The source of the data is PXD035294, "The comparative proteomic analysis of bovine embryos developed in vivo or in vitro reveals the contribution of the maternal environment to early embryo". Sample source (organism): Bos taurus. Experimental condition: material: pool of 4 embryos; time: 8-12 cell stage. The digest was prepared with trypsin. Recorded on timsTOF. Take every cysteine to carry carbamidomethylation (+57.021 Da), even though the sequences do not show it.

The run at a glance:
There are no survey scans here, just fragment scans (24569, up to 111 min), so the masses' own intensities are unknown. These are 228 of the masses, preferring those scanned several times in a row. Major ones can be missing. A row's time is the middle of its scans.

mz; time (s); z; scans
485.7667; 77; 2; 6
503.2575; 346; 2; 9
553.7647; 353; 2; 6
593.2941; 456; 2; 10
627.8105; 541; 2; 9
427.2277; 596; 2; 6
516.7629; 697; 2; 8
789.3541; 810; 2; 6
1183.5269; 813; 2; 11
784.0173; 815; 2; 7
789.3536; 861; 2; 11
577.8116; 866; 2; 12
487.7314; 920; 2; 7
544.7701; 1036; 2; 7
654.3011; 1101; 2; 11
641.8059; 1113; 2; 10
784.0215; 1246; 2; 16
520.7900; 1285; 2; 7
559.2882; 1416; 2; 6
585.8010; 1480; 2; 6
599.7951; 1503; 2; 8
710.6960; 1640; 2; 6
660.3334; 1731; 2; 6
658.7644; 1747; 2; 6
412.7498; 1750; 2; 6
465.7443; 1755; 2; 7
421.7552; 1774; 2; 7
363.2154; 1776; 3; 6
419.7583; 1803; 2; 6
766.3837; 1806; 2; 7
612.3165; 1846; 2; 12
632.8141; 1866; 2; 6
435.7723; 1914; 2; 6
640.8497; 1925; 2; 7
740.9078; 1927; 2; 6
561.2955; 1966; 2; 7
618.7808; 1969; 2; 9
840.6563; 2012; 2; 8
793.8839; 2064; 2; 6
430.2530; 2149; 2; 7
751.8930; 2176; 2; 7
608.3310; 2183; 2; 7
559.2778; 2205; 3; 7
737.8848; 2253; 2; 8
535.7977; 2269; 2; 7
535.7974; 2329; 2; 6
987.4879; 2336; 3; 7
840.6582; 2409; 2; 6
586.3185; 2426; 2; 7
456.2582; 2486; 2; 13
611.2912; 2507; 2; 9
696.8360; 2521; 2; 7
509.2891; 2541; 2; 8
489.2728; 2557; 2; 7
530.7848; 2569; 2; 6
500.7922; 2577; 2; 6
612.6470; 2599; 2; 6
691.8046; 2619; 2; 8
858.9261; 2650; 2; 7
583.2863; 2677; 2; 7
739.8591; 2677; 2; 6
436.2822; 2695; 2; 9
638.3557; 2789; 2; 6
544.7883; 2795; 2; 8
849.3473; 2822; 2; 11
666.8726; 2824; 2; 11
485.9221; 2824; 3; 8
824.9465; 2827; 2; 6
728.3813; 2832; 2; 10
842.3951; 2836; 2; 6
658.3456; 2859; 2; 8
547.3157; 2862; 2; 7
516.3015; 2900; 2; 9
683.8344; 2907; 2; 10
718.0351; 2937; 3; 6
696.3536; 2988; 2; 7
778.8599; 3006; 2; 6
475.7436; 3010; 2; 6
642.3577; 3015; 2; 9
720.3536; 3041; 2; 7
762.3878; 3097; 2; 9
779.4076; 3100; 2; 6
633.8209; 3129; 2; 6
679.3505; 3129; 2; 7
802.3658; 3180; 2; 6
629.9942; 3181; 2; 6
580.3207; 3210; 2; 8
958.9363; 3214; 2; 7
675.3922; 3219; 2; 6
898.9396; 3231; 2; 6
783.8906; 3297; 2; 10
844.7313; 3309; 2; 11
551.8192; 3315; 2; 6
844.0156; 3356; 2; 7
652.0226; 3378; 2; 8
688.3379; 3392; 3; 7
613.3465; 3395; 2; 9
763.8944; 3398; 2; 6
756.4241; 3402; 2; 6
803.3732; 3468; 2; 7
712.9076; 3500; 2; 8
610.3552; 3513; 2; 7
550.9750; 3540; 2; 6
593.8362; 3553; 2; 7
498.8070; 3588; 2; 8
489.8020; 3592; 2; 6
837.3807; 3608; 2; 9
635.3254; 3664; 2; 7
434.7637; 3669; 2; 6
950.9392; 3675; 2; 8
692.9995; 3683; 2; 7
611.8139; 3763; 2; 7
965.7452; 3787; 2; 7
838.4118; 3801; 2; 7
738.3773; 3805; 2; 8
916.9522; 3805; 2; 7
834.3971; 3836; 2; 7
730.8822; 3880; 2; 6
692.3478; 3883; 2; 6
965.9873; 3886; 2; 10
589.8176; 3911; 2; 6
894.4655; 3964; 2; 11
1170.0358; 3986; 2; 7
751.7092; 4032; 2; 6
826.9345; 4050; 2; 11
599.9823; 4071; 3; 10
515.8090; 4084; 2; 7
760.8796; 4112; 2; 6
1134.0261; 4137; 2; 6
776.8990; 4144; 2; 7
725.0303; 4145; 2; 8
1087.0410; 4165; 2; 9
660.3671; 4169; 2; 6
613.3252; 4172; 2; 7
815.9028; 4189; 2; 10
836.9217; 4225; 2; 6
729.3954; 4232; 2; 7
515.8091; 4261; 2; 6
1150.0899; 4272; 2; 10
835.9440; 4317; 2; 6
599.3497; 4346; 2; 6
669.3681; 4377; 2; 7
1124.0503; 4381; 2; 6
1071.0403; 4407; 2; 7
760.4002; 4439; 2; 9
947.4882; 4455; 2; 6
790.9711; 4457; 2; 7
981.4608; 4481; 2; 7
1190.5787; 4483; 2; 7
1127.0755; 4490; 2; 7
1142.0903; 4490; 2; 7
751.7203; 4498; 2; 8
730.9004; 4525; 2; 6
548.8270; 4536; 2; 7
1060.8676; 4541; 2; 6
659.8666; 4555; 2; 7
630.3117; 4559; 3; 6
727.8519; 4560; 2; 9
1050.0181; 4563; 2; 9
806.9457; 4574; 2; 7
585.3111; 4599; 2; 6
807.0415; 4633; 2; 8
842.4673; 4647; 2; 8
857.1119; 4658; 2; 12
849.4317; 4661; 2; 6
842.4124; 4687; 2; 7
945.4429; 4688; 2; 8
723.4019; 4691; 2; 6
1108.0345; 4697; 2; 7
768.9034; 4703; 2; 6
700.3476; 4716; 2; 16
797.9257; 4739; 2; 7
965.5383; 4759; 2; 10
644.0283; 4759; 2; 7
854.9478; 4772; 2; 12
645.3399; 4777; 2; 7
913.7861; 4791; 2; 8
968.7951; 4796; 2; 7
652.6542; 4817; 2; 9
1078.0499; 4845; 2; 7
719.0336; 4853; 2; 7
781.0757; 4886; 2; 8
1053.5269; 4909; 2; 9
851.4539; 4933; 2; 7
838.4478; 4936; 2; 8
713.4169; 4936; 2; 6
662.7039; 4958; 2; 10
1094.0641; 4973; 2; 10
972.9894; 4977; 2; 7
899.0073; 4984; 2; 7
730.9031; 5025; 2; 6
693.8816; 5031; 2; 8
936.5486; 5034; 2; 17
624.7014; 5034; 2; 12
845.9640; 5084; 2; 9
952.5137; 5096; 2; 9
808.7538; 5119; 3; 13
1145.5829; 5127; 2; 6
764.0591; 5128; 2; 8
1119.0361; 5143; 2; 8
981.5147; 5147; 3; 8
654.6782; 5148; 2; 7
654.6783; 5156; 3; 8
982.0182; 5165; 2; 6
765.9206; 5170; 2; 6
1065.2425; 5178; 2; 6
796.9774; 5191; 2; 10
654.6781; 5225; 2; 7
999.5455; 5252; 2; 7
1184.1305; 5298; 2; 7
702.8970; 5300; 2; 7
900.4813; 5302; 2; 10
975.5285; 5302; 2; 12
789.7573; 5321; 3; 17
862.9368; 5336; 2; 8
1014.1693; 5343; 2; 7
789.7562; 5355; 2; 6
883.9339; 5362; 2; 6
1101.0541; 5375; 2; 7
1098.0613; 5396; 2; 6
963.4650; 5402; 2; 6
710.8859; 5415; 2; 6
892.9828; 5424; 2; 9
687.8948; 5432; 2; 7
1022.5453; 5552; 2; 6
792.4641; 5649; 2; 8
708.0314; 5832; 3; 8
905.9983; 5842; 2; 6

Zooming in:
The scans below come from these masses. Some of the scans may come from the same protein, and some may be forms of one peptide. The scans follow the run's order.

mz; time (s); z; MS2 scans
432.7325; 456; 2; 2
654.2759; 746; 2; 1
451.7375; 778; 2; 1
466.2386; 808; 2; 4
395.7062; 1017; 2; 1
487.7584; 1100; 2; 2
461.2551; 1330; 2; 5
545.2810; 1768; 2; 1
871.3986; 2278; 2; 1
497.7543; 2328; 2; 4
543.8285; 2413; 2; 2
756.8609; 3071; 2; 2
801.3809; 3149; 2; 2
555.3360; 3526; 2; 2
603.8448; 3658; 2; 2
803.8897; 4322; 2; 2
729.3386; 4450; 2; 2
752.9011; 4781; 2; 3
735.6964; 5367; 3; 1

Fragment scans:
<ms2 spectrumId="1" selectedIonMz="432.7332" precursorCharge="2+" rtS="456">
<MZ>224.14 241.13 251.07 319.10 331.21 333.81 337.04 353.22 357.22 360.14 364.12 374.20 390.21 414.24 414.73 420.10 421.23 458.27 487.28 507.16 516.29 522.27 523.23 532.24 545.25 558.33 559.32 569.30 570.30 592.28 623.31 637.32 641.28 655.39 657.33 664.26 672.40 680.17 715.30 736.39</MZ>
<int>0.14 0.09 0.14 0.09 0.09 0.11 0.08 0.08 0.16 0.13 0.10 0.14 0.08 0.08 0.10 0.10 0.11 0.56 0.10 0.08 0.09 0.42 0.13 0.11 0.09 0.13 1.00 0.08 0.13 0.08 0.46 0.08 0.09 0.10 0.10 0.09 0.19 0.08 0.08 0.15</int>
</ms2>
Fragment assignments:
ion	m/z
y3	421.23
y4	522.27
y5	623.31
y6	736.39
y3-CH4SO	357.22
y4-CH4SO	458.27
y5-CH4SO	559.32
y6-CH4SO	672.40
b2-H2O	224.14
Best candidate: QLTTVM[+15.9949]R [secure, 99%]
Protein: Glia-derived nexin (SERPINE2, A0AAA9S3N0)

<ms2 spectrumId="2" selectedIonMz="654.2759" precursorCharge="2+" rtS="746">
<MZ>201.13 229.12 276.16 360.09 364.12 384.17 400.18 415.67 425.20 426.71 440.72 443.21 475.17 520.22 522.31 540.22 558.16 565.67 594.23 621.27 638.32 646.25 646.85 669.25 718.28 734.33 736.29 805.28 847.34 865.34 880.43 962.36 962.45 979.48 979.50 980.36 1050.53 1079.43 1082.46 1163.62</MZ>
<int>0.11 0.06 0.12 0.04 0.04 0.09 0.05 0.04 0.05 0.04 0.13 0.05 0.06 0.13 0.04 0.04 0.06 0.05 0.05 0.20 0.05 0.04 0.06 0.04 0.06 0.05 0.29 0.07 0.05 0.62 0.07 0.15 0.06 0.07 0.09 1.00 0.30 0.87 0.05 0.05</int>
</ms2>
Fragment assignments:
ion	m/z
y2	276.16
y4	520.22
y5	621.27
y6	736.29
y7	865.34
y8	980.36
y9	1079.43
y9 2+	540.22
b2	229.12
b4	443.21
y6-H2O	718.28
y8-H2O	962.36
b4-H2O	425.20
a2	201.13
Best candidate: EVVDEDTDEEK [secure, 99%]
Protein: Rab GTPase-activating protein 1 (RABGAP1, F1N746)

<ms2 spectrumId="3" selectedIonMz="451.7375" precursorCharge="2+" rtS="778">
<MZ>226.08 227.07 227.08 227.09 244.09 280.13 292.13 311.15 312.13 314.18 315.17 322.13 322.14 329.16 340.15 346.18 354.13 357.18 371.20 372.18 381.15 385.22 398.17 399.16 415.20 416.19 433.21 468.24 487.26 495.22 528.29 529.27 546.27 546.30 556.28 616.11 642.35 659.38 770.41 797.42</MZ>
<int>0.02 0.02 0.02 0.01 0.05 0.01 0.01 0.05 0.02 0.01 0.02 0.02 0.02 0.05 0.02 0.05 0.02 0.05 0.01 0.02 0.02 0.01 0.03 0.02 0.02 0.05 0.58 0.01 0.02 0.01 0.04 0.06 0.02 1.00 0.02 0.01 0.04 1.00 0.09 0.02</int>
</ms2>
Fragment assignments:
ion	m/z
y3	346.18
y4	433.21
y5	546.30
y6	659.38
b2	244.09
b3	357.18
y3-NH3	329.16
y4-H2O	415.20
y4-NH3	416.19
y5-H2O	528.29
y5-NH3	529.27
y6-NH3	642.35
y7-NH3	770.41
y7-H2O 2+	385.22
b2-H2O	226.08
b2-NH3	227.07
b3-NH3	340.15
int. LSN	315.17
int. LSNG	372.18
Best candidate: DQLLSNGR [secure, 99%]
Protein: Protein-arginine deiminase (PADI6, A0AAA9TGP5)

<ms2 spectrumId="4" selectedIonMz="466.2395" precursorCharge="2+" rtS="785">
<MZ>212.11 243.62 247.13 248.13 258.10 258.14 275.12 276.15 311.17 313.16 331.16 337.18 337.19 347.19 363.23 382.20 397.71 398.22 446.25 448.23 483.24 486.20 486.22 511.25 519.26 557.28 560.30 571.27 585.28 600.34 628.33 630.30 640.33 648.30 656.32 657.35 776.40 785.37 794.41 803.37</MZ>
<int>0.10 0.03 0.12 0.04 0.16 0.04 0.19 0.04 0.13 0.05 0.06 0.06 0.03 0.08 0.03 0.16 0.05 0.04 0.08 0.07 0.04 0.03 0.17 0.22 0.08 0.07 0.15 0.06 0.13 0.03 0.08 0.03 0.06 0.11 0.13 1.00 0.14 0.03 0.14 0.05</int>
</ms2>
Fragment assignments:
ion	m/z
y2	276.15
y3	347.19
b2	258.14
b5	585.28
b6	656.32
b7	785.37
a6	628.33
Best candidate: EKETPAEK [outside chance, 25%] or EQLDGLEK [outside chance, 10%]
Protein: Zinc finger MYND-type containing 8 (ZMYND8, A0A3Q1NC60), if the peptide is right

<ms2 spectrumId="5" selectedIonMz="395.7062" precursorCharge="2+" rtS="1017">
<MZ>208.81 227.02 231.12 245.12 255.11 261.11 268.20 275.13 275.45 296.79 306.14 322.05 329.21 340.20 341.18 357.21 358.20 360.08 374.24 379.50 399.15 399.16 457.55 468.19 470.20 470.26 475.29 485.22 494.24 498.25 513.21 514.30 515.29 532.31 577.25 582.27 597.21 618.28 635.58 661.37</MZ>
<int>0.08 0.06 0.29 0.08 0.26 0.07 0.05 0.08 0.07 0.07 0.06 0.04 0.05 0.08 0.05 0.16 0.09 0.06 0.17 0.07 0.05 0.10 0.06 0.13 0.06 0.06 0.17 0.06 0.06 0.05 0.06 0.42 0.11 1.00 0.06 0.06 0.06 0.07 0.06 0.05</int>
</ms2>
Fragment assignments:
ion	m/z
y5	532.31
y6 2+	340.20
y5-H2O	514.30
y5-NH3	515.29
y6-H2O	661.37
a2	231.12
Best candidate: [-17.0265]-QFVQSAK [favoured, 80%]
Protein: a variant or close relative of Talin 2 (TLN2, F1MQI1), if the peptide is right

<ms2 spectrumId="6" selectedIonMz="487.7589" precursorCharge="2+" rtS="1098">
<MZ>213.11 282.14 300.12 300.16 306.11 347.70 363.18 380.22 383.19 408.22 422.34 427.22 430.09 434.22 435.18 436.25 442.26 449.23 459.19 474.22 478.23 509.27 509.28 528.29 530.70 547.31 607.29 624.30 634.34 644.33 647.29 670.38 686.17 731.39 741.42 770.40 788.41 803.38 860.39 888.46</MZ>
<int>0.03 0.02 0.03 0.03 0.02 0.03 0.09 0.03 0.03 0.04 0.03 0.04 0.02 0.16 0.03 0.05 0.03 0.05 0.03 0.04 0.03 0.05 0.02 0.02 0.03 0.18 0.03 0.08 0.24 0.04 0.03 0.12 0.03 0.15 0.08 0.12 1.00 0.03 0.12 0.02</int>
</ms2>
Fragment assignments:
ion	m/z
y3	363.18
y4	434.22
y5	547.31
y6	634.34
y7	731.39
y8	788.41
y8-H2O	770.40
Best candidate: SVGPSLATDK [secure, 99%]
Protein: Thioredoxin-related transmembrane protein 1 (TMX1, Q0Z7W6)

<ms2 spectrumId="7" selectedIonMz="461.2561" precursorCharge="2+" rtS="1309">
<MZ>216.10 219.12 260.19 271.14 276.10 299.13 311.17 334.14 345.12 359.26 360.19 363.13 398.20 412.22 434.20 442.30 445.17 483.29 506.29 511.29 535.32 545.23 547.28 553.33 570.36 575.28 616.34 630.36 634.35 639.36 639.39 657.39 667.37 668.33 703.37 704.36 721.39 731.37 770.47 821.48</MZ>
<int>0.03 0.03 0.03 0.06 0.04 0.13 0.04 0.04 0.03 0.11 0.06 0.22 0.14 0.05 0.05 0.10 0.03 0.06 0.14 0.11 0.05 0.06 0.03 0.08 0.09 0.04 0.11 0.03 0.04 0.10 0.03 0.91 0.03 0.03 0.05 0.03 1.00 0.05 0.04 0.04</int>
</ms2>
Fragment assignments:
ion	m/z
y2	260.19
y3	359.26
y4	506.29
y5	634.35
y6	721.39
y4-CH4SO	442.30
y5-CH4SO	570.36
y6-CH4SO	657.39
y6-H2O	703.37
y6-NH3	704.36
y7-CH4SO	770.47
b4-H2O	398.20
b5-H2O	545.23
int. SQM[+15.9949]-H2O	345.12
int. M[+15.9949]VL	360.19
int. SQM[+15.9949]	363.13
Best candidate: SLSQM[+15.9949]VLK [secure, 99%]
Protein: Protein-arginine deiminase (PADI6, A0AAA9TGP5)

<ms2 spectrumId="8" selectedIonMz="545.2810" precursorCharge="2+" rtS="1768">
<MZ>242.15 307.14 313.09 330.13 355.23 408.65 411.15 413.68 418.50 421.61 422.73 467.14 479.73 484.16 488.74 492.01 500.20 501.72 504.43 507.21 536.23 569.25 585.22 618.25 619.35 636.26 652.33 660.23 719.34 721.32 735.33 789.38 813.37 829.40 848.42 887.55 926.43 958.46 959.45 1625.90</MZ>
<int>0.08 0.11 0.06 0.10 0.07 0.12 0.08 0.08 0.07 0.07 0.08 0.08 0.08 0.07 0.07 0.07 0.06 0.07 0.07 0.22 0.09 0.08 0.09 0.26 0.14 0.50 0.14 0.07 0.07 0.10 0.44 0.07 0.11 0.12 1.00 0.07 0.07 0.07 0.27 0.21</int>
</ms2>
Fragment assignments:
ion	m/z
y2	307.14
y4	507.21
y5	636.26
y6	735.33
y7	848.42
y8 2+	488.74
b2	242.15
b3	355.23
y5-H2O	618.25
y8-H2O	958.46
y8-NH3	959.45
y8-H2O 2+	479.73
b8-NH3	926.43
int. EAE	330.13
Best candidate: LQLVEAECK [secure, 99%]
Protein: Rab GTPase-activating protein 1 (RABGAP1, F1N746)

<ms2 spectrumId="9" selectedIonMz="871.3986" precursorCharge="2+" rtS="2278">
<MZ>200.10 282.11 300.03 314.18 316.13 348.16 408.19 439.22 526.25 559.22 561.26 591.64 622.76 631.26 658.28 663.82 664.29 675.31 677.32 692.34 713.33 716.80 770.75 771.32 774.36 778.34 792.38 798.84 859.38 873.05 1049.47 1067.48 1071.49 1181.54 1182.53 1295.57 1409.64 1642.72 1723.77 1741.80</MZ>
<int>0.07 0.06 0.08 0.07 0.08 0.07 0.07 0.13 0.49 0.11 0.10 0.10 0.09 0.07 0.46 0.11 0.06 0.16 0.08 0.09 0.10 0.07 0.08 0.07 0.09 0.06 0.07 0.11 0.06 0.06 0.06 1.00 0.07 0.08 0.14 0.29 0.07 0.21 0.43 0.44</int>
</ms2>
Fragment assignments:
ion	m/z
y3	439.22
y4	526.25
y9	1067.48
y10	1181.54
y11	1295.57
y13 2+	778.34
y14	1642.72
b5	561.26
b6	675.31
y9-H2O	1049.47
b3-H2O	316.13
b6-NH3	658.28
int. SM[+15.9949]I	348.16
Best candidate: VSM[+15.9949]INNPSEDISYEK [secure, 99%]
Protein: UDP-glucose ceramide glucosyltransferase-like 1 (UGGT1, A0AAA9TE87)

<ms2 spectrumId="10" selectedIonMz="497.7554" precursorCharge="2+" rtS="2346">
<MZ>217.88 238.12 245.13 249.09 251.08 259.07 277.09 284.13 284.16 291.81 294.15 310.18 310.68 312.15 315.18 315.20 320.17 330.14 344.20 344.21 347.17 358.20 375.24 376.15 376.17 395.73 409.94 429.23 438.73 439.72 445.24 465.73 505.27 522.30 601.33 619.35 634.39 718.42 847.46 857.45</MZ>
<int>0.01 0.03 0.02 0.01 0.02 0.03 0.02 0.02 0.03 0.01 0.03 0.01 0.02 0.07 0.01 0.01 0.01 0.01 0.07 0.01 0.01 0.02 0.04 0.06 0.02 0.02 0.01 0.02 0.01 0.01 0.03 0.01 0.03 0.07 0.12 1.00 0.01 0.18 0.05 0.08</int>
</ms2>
Fragment assignments:
ion	m/z
y3	375.24
y4	522.30
y5	619.35
y5 2+	310.18
y6	718.42
y7	847.46
b2	277.09
b3	376.15
y3-NH3	358.20
y4-NH3	505.27
y5-H2O	601.33
b2-H2O	259.07
b3-CH4SO	312.15
a2	249.09
int. PF	245.13
int. VPF	344.20
int. PFVT	445.24
Best candidate: M[+15.9949]EVPFVTR [secure, 99%]
Protein: Glia-derived nexin (SERPINE2, A0AAA9S3N0)

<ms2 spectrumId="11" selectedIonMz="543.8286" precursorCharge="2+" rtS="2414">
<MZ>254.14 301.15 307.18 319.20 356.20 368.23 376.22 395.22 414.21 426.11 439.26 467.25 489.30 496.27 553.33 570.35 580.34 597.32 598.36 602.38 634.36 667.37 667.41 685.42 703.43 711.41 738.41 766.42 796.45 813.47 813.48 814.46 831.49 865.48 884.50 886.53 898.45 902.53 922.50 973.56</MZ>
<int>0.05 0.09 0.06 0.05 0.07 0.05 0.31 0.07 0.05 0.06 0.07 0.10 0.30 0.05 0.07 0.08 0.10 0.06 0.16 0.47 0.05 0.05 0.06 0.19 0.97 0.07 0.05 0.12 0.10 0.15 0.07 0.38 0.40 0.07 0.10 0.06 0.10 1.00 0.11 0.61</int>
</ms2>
Fragment assignments:
ion	m/z
y3	319.20
y4	376.22
y5	489.30
y6	602.38
y7	703.43
y8	831.49
y9	902.53
y10	973.56
b6	598.36
y7-H2O	685.42
y8-H2O	813.48
y8-NH3	814.46
b5-H2O	467.25
b6-H2O	580.34
Best candidate: IAAQTLLGTAK [secure, 99%]
Protein: Pyrroline-5-carboxylate reductase 3 (PYCR3, Q58D08)

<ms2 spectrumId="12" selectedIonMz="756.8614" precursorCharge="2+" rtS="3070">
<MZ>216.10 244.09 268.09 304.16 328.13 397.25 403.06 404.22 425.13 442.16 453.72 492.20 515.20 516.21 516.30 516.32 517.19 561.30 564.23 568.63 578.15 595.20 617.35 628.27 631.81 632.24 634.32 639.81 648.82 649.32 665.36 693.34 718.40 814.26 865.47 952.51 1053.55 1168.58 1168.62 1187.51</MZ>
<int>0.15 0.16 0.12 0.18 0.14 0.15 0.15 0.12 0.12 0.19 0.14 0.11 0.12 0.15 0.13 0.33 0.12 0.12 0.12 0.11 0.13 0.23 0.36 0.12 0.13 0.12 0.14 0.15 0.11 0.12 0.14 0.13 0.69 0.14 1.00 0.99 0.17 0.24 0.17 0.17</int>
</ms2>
Fragment assignments:
ion	m/z
y2	304.16
y4	516.32
y5	617.35
y6	718.40
y7	865.47
y8	952.51
y9	1053.55
y10	1168.58
y11 2+	648.82
y11-H2O 2+	639.81
b4-H2O	442.16
int. SQ	216.10
int. QD	244.09
y11 2+ iso1	649.32
Best candidate: ESQDTSFTTLVER [secure, 99%]
Protein: Glutamine--fructose-6-phosphate aminotransferase [isomerizing] 1 (GFPT1, A0AAA9STY1)

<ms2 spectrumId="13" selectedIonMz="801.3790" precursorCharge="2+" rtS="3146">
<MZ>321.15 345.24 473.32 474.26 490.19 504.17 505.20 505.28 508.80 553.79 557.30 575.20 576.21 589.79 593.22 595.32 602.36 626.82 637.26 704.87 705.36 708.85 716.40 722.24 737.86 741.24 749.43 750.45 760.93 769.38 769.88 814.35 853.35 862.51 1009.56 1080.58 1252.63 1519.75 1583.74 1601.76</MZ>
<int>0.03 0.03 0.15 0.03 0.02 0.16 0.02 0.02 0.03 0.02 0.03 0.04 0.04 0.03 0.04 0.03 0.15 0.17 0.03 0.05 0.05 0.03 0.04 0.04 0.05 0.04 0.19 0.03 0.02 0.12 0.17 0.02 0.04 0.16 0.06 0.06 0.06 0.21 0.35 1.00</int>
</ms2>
Fragment assignments:
ion	m/z
y4	473.32
y5	602.36
y6	749.43
y7	862.51
y8	1009.56
y8 2+	505.28
y9	1080.58
y11	1252.63
y11 2+	626.82
b6	593.22
b8	853.35
y10-NH3 2+	589.79
b5-H2O	504.17
b6-H2O	575.20
b7-H2O	722.24
prec-CH4SO 2+	769.38
prec	1601.76
prec-CH4SO 2+ iso1	769.88
Best candidate: EGYGDAM[+15.9949]LFEGLRK [secure, 99%]
Protein: Protein-arginine deiminase (PADI6, A0AAA9TGP5)

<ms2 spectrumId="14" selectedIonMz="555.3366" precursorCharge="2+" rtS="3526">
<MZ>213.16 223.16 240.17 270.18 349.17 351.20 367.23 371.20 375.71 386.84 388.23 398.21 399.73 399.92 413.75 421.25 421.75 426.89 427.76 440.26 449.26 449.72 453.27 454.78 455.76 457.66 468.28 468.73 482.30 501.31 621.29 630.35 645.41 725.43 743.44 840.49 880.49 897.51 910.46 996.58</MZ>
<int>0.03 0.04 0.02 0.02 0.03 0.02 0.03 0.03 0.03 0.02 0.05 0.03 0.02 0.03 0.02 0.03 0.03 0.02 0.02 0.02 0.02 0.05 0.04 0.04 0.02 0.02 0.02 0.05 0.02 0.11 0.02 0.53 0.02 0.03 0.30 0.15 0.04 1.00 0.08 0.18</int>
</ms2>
Fragment assignments:
ion	m/z
y3	388.23
y4	501.31
y5	630.35
y6	743.44
y7	840.49
y8	897.51
y8 2+	449.26
y9	996.58
b2	213.16
b3	270.18
b4	367.23
y3-NH3	371.20
y6-H2O	725.43
y8-NH3	880.49
int. PLEI	453.27
Best candidate: IVGPLEINVR [secure, 99%]
Protein: Cartilage intermediate layer protein (CILP, A0AAA9TBD5)

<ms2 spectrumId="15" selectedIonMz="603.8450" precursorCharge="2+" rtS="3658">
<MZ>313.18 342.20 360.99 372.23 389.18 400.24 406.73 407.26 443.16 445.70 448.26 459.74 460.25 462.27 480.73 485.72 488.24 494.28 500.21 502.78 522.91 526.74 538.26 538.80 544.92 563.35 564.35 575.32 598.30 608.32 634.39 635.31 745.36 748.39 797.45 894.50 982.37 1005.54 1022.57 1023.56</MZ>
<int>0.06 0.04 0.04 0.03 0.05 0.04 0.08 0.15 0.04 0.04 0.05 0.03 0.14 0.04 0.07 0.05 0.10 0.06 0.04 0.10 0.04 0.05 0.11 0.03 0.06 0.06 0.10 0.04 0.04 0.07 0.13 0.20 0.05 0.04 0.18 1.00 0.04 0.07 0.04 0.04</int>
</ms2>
Fragment assignments:
ion	m/z
y3	407.26
y5	563.35
y6	634.39
y7	797.45
y8	894.50
y9	1022.57
b3	313.18
y9-NH3	1005.54
int. QPY	389.18
int. PYAGVF	635.31
y9 iso1	1023.56
Best candidate: LAQPYAGVFLK [secure, 99%]
Protein: Lon protease homolog, mitochondrial (LONP1, Q59HJ6)

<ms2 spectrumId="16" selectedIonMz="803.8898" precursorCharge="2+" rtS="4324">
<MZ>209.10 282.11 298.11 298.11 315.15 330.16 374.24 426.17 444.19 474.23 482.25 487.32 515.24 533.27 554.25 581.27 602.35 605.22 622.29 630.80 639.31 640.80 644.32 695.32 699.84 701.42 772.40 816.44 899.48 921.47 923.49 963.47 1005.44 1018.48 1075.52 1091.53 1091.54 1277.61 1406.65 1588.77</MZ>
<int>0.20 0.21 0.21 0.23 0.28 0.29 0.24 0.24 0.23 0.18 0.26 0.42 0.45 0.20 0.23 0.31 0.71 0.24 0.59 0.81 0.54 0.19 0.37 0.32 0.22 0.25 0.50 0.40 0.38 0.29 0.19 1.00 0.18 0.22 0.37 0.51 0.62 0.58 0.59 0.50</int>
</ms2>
Fragment assignments:
ion	m/z
y3	374.24
y4	487.32
y5	602.35
y6	701.42
y7	816.44
y8	963.47
y8 2+	482.25
y9	1091.54
y10	1277.61
y10 2+	639.31
y11	1406.65
b3	330.16
b8	1005.44
y8-CH4SO	899.48
y10-NH3 2+	630.80
y11-NH3 2+	695.32
Best candidate: SLEWQM[+15.9949]DVDLLNK [secure, 99%]
Protein: 26S proteasome non-ATPase regulatory subunit 6 (PSMD6, Q3T0B2)

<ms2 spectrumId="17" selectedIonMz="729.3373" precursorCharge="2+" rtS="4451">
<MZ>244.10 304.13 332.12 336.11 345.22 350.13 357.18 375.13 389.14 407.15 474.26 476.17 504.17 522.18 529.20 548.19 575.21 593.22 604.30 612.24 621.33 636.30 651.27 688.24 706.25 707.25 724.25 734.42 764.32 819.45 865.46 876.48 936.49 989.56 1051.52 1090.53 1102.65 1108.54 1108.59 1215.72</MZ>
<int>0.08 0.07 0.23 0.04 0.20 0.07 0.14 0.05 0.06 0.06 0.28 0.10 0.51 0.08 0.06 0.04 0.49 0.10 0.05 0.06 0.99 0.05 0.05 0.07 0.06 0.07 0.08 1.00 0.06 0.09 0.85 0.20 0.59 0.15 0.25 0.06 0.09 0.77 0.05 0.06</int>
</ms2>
Relative to scan 13, the neutral mass is about 144.08 Da lighter. The peaks in common include scan 13's b6. Moved by the same mass: scan 13's y8 to 865.46 (y7 here), y9 to 936.49 (y8 here), y11 to 1108.54 (y10 here).
Fragment assignments:
ion	m/z
y3	345.22
y4	474.26
y5	621.33
y6	734.42
y7	865.46
y8	936.49
y9	1051.52
y10	1108.54
y11 2+	636.30
b3	350.13
b4	407.15
b5	522.18
b6	593.22
b7	724.25
y5-NH3	604.30
y10-H2O	1090.53
b3-H2O	332.12
b4-H2O	389.14
b5-H2O	504.17
b6-H2O	575.21
b7-H2O	706.25
int. YGD	336.11
int. GDAM	375.13
Best candidate: EGYGDAMLFEGLR [secure, 99%]
Protein: Protein-arginine deiminase (PADI6, A0AAA9TGP5)

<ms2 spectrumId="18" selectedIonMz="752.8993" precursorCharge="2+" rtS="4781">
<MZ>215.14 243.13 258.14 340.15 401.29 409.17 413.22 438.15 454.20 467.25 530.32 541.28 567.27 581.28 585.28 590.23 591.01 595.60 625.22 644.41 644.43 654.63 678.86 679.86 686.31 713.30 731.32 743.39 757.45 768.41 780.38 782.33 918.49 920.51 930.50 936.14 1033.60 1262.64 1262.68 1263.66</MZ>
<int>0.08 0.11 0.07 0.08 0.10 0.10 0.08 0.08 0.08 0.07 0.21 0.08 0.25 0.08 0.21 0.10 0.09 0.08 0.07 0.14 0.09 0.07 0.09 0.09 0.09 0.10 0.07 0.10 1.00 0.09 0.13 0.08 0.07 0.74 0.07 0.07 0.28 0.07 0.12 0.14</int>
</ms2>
Fragment assignments:
ion	m/z
y3	401.29
y4	530.32
y6	757.45
y7	920.51
y8	1033.60
y10	1262.68
b2	243.13
b5	585.28
y11-NH3 2+	679.86
b3-H2O	340.15
b4-H2O	454.20
b5-H2O	567.27
b6-NH3	731.32
a2	215.14
Best candidate: ELDNLYNIEILR [secure, 99%]
Protein: Borealin (CDCA8, A4IFM5)

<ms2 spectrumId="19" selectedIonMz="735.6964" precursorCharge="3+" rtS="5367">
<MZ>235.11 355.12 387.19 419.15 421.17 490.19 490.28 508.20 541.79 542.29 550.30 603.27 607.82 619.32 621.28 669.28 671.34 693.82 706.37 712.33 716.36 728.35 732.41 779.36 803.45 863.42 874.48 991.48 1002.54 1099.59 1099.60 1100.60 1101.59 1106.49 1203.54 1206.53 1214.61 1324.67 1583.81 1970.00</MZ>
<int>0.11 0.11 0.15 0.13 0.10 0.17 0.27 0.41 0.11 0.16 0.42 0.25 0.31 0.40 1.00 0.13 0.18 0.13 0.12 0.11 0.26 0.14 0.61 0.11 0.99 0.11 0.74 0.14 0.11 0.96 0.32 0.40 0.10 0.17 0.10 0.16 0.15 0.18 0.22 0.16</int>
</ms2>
Fragment assignments:
ion	m/z
y4	490.28
y5	619.32
y6	732.41
y7	803.45
y8	874.48
y9	1002.54
y10	1099.60
y10 2+	550.30
y11	1214.61
y11 2+	607.82
b2	235.11
b5	508.20
b6	621.28
b8	863.42
b9	991.48
b10	1106.49
b11	1203.54
y10-NH3 2+	541.79
y12-H2O	1324.67
b4-H2O	419.15
b5-H2O	490.19
b6-H2O	603.27
b7-H2O	716.36
int. FSDA	421.17
y10 iso1	1100.60
Best candidate: SFSDALIEQDPQAALEELTK [secure, 99%]
Protein: Protein SGT1 homolog (SUGT1, Q2KIK0)

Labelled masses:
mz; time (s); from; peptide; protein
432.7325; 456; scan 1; QLTTVM[+15.9949]R; SERPINE2
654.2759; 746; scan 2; EVVDEDTDEEK; RABGAP1
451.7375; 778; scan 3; DQLLSNGR; PADI6
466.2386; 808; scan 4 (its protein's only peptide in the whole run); EKETPAEK (only a guess); ZMYND8, if the peptide is right (rests on one peptide)
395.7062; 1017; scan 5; [-17.0265]-QFVQSAK (uncertain); a variant or close relative of TLN2, if the peptide is right
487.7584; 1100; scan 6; SVGPSLATDK; TMX1
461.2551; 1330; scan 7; SLSQM[+15.9949]VLK; PADI6
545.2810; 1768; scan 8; LQLVEAECK; RABGAP1
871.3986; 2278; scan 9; VSM[+15.9949]INNPSEDISYEK; UGGT1
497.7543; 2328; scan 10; M[+15.9949]EVPFVTR; SERPINE2
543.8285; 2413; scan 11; IAAQTLLGTAK; PYCR3
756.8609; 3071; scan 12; ESQDTSFTTLVER; GFPT1
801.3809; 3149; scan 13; EGYGDAM[+15.9949]LFEGLRK; PADI6
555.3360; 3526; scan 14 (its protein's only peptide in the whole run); IVGPLEINVR; CILP (rests on one peptide)
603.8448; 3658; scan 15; LAQPYAGVFLK; LONP1
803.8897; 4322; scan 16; SLEWQM[+15.9949]DVDLLNK; PSMD6
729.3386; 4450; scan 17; EGYGDAMLFEGLR; PADI6
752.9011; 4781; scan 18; ELDNLYNIEILR; CDCA8
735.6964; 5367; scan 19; SFSDALIEQDPQAALEELTK; SUGT1

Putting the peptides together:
- Scans 1 and 10: 2 peptides of Glia-derived nexin (SERPINE2, A0AAA9S3N0). These scans cover residues 100-106 and 146-153 of its 421 residues.
- Scans 2 and 8: 2 peptides of Rab GTPase-activating protein 1 (RABGAP1, F1N746). These scans cover residues 990-1000 and 1019-1027 of its 1069 residues.
- Scans 3, 7, 13 and 17: 4 peptides of Protein-arginine deiminase (PADI6, A0AAA9TGP5). These scans cover residues 178-185 and 514-535 of its 688 residues.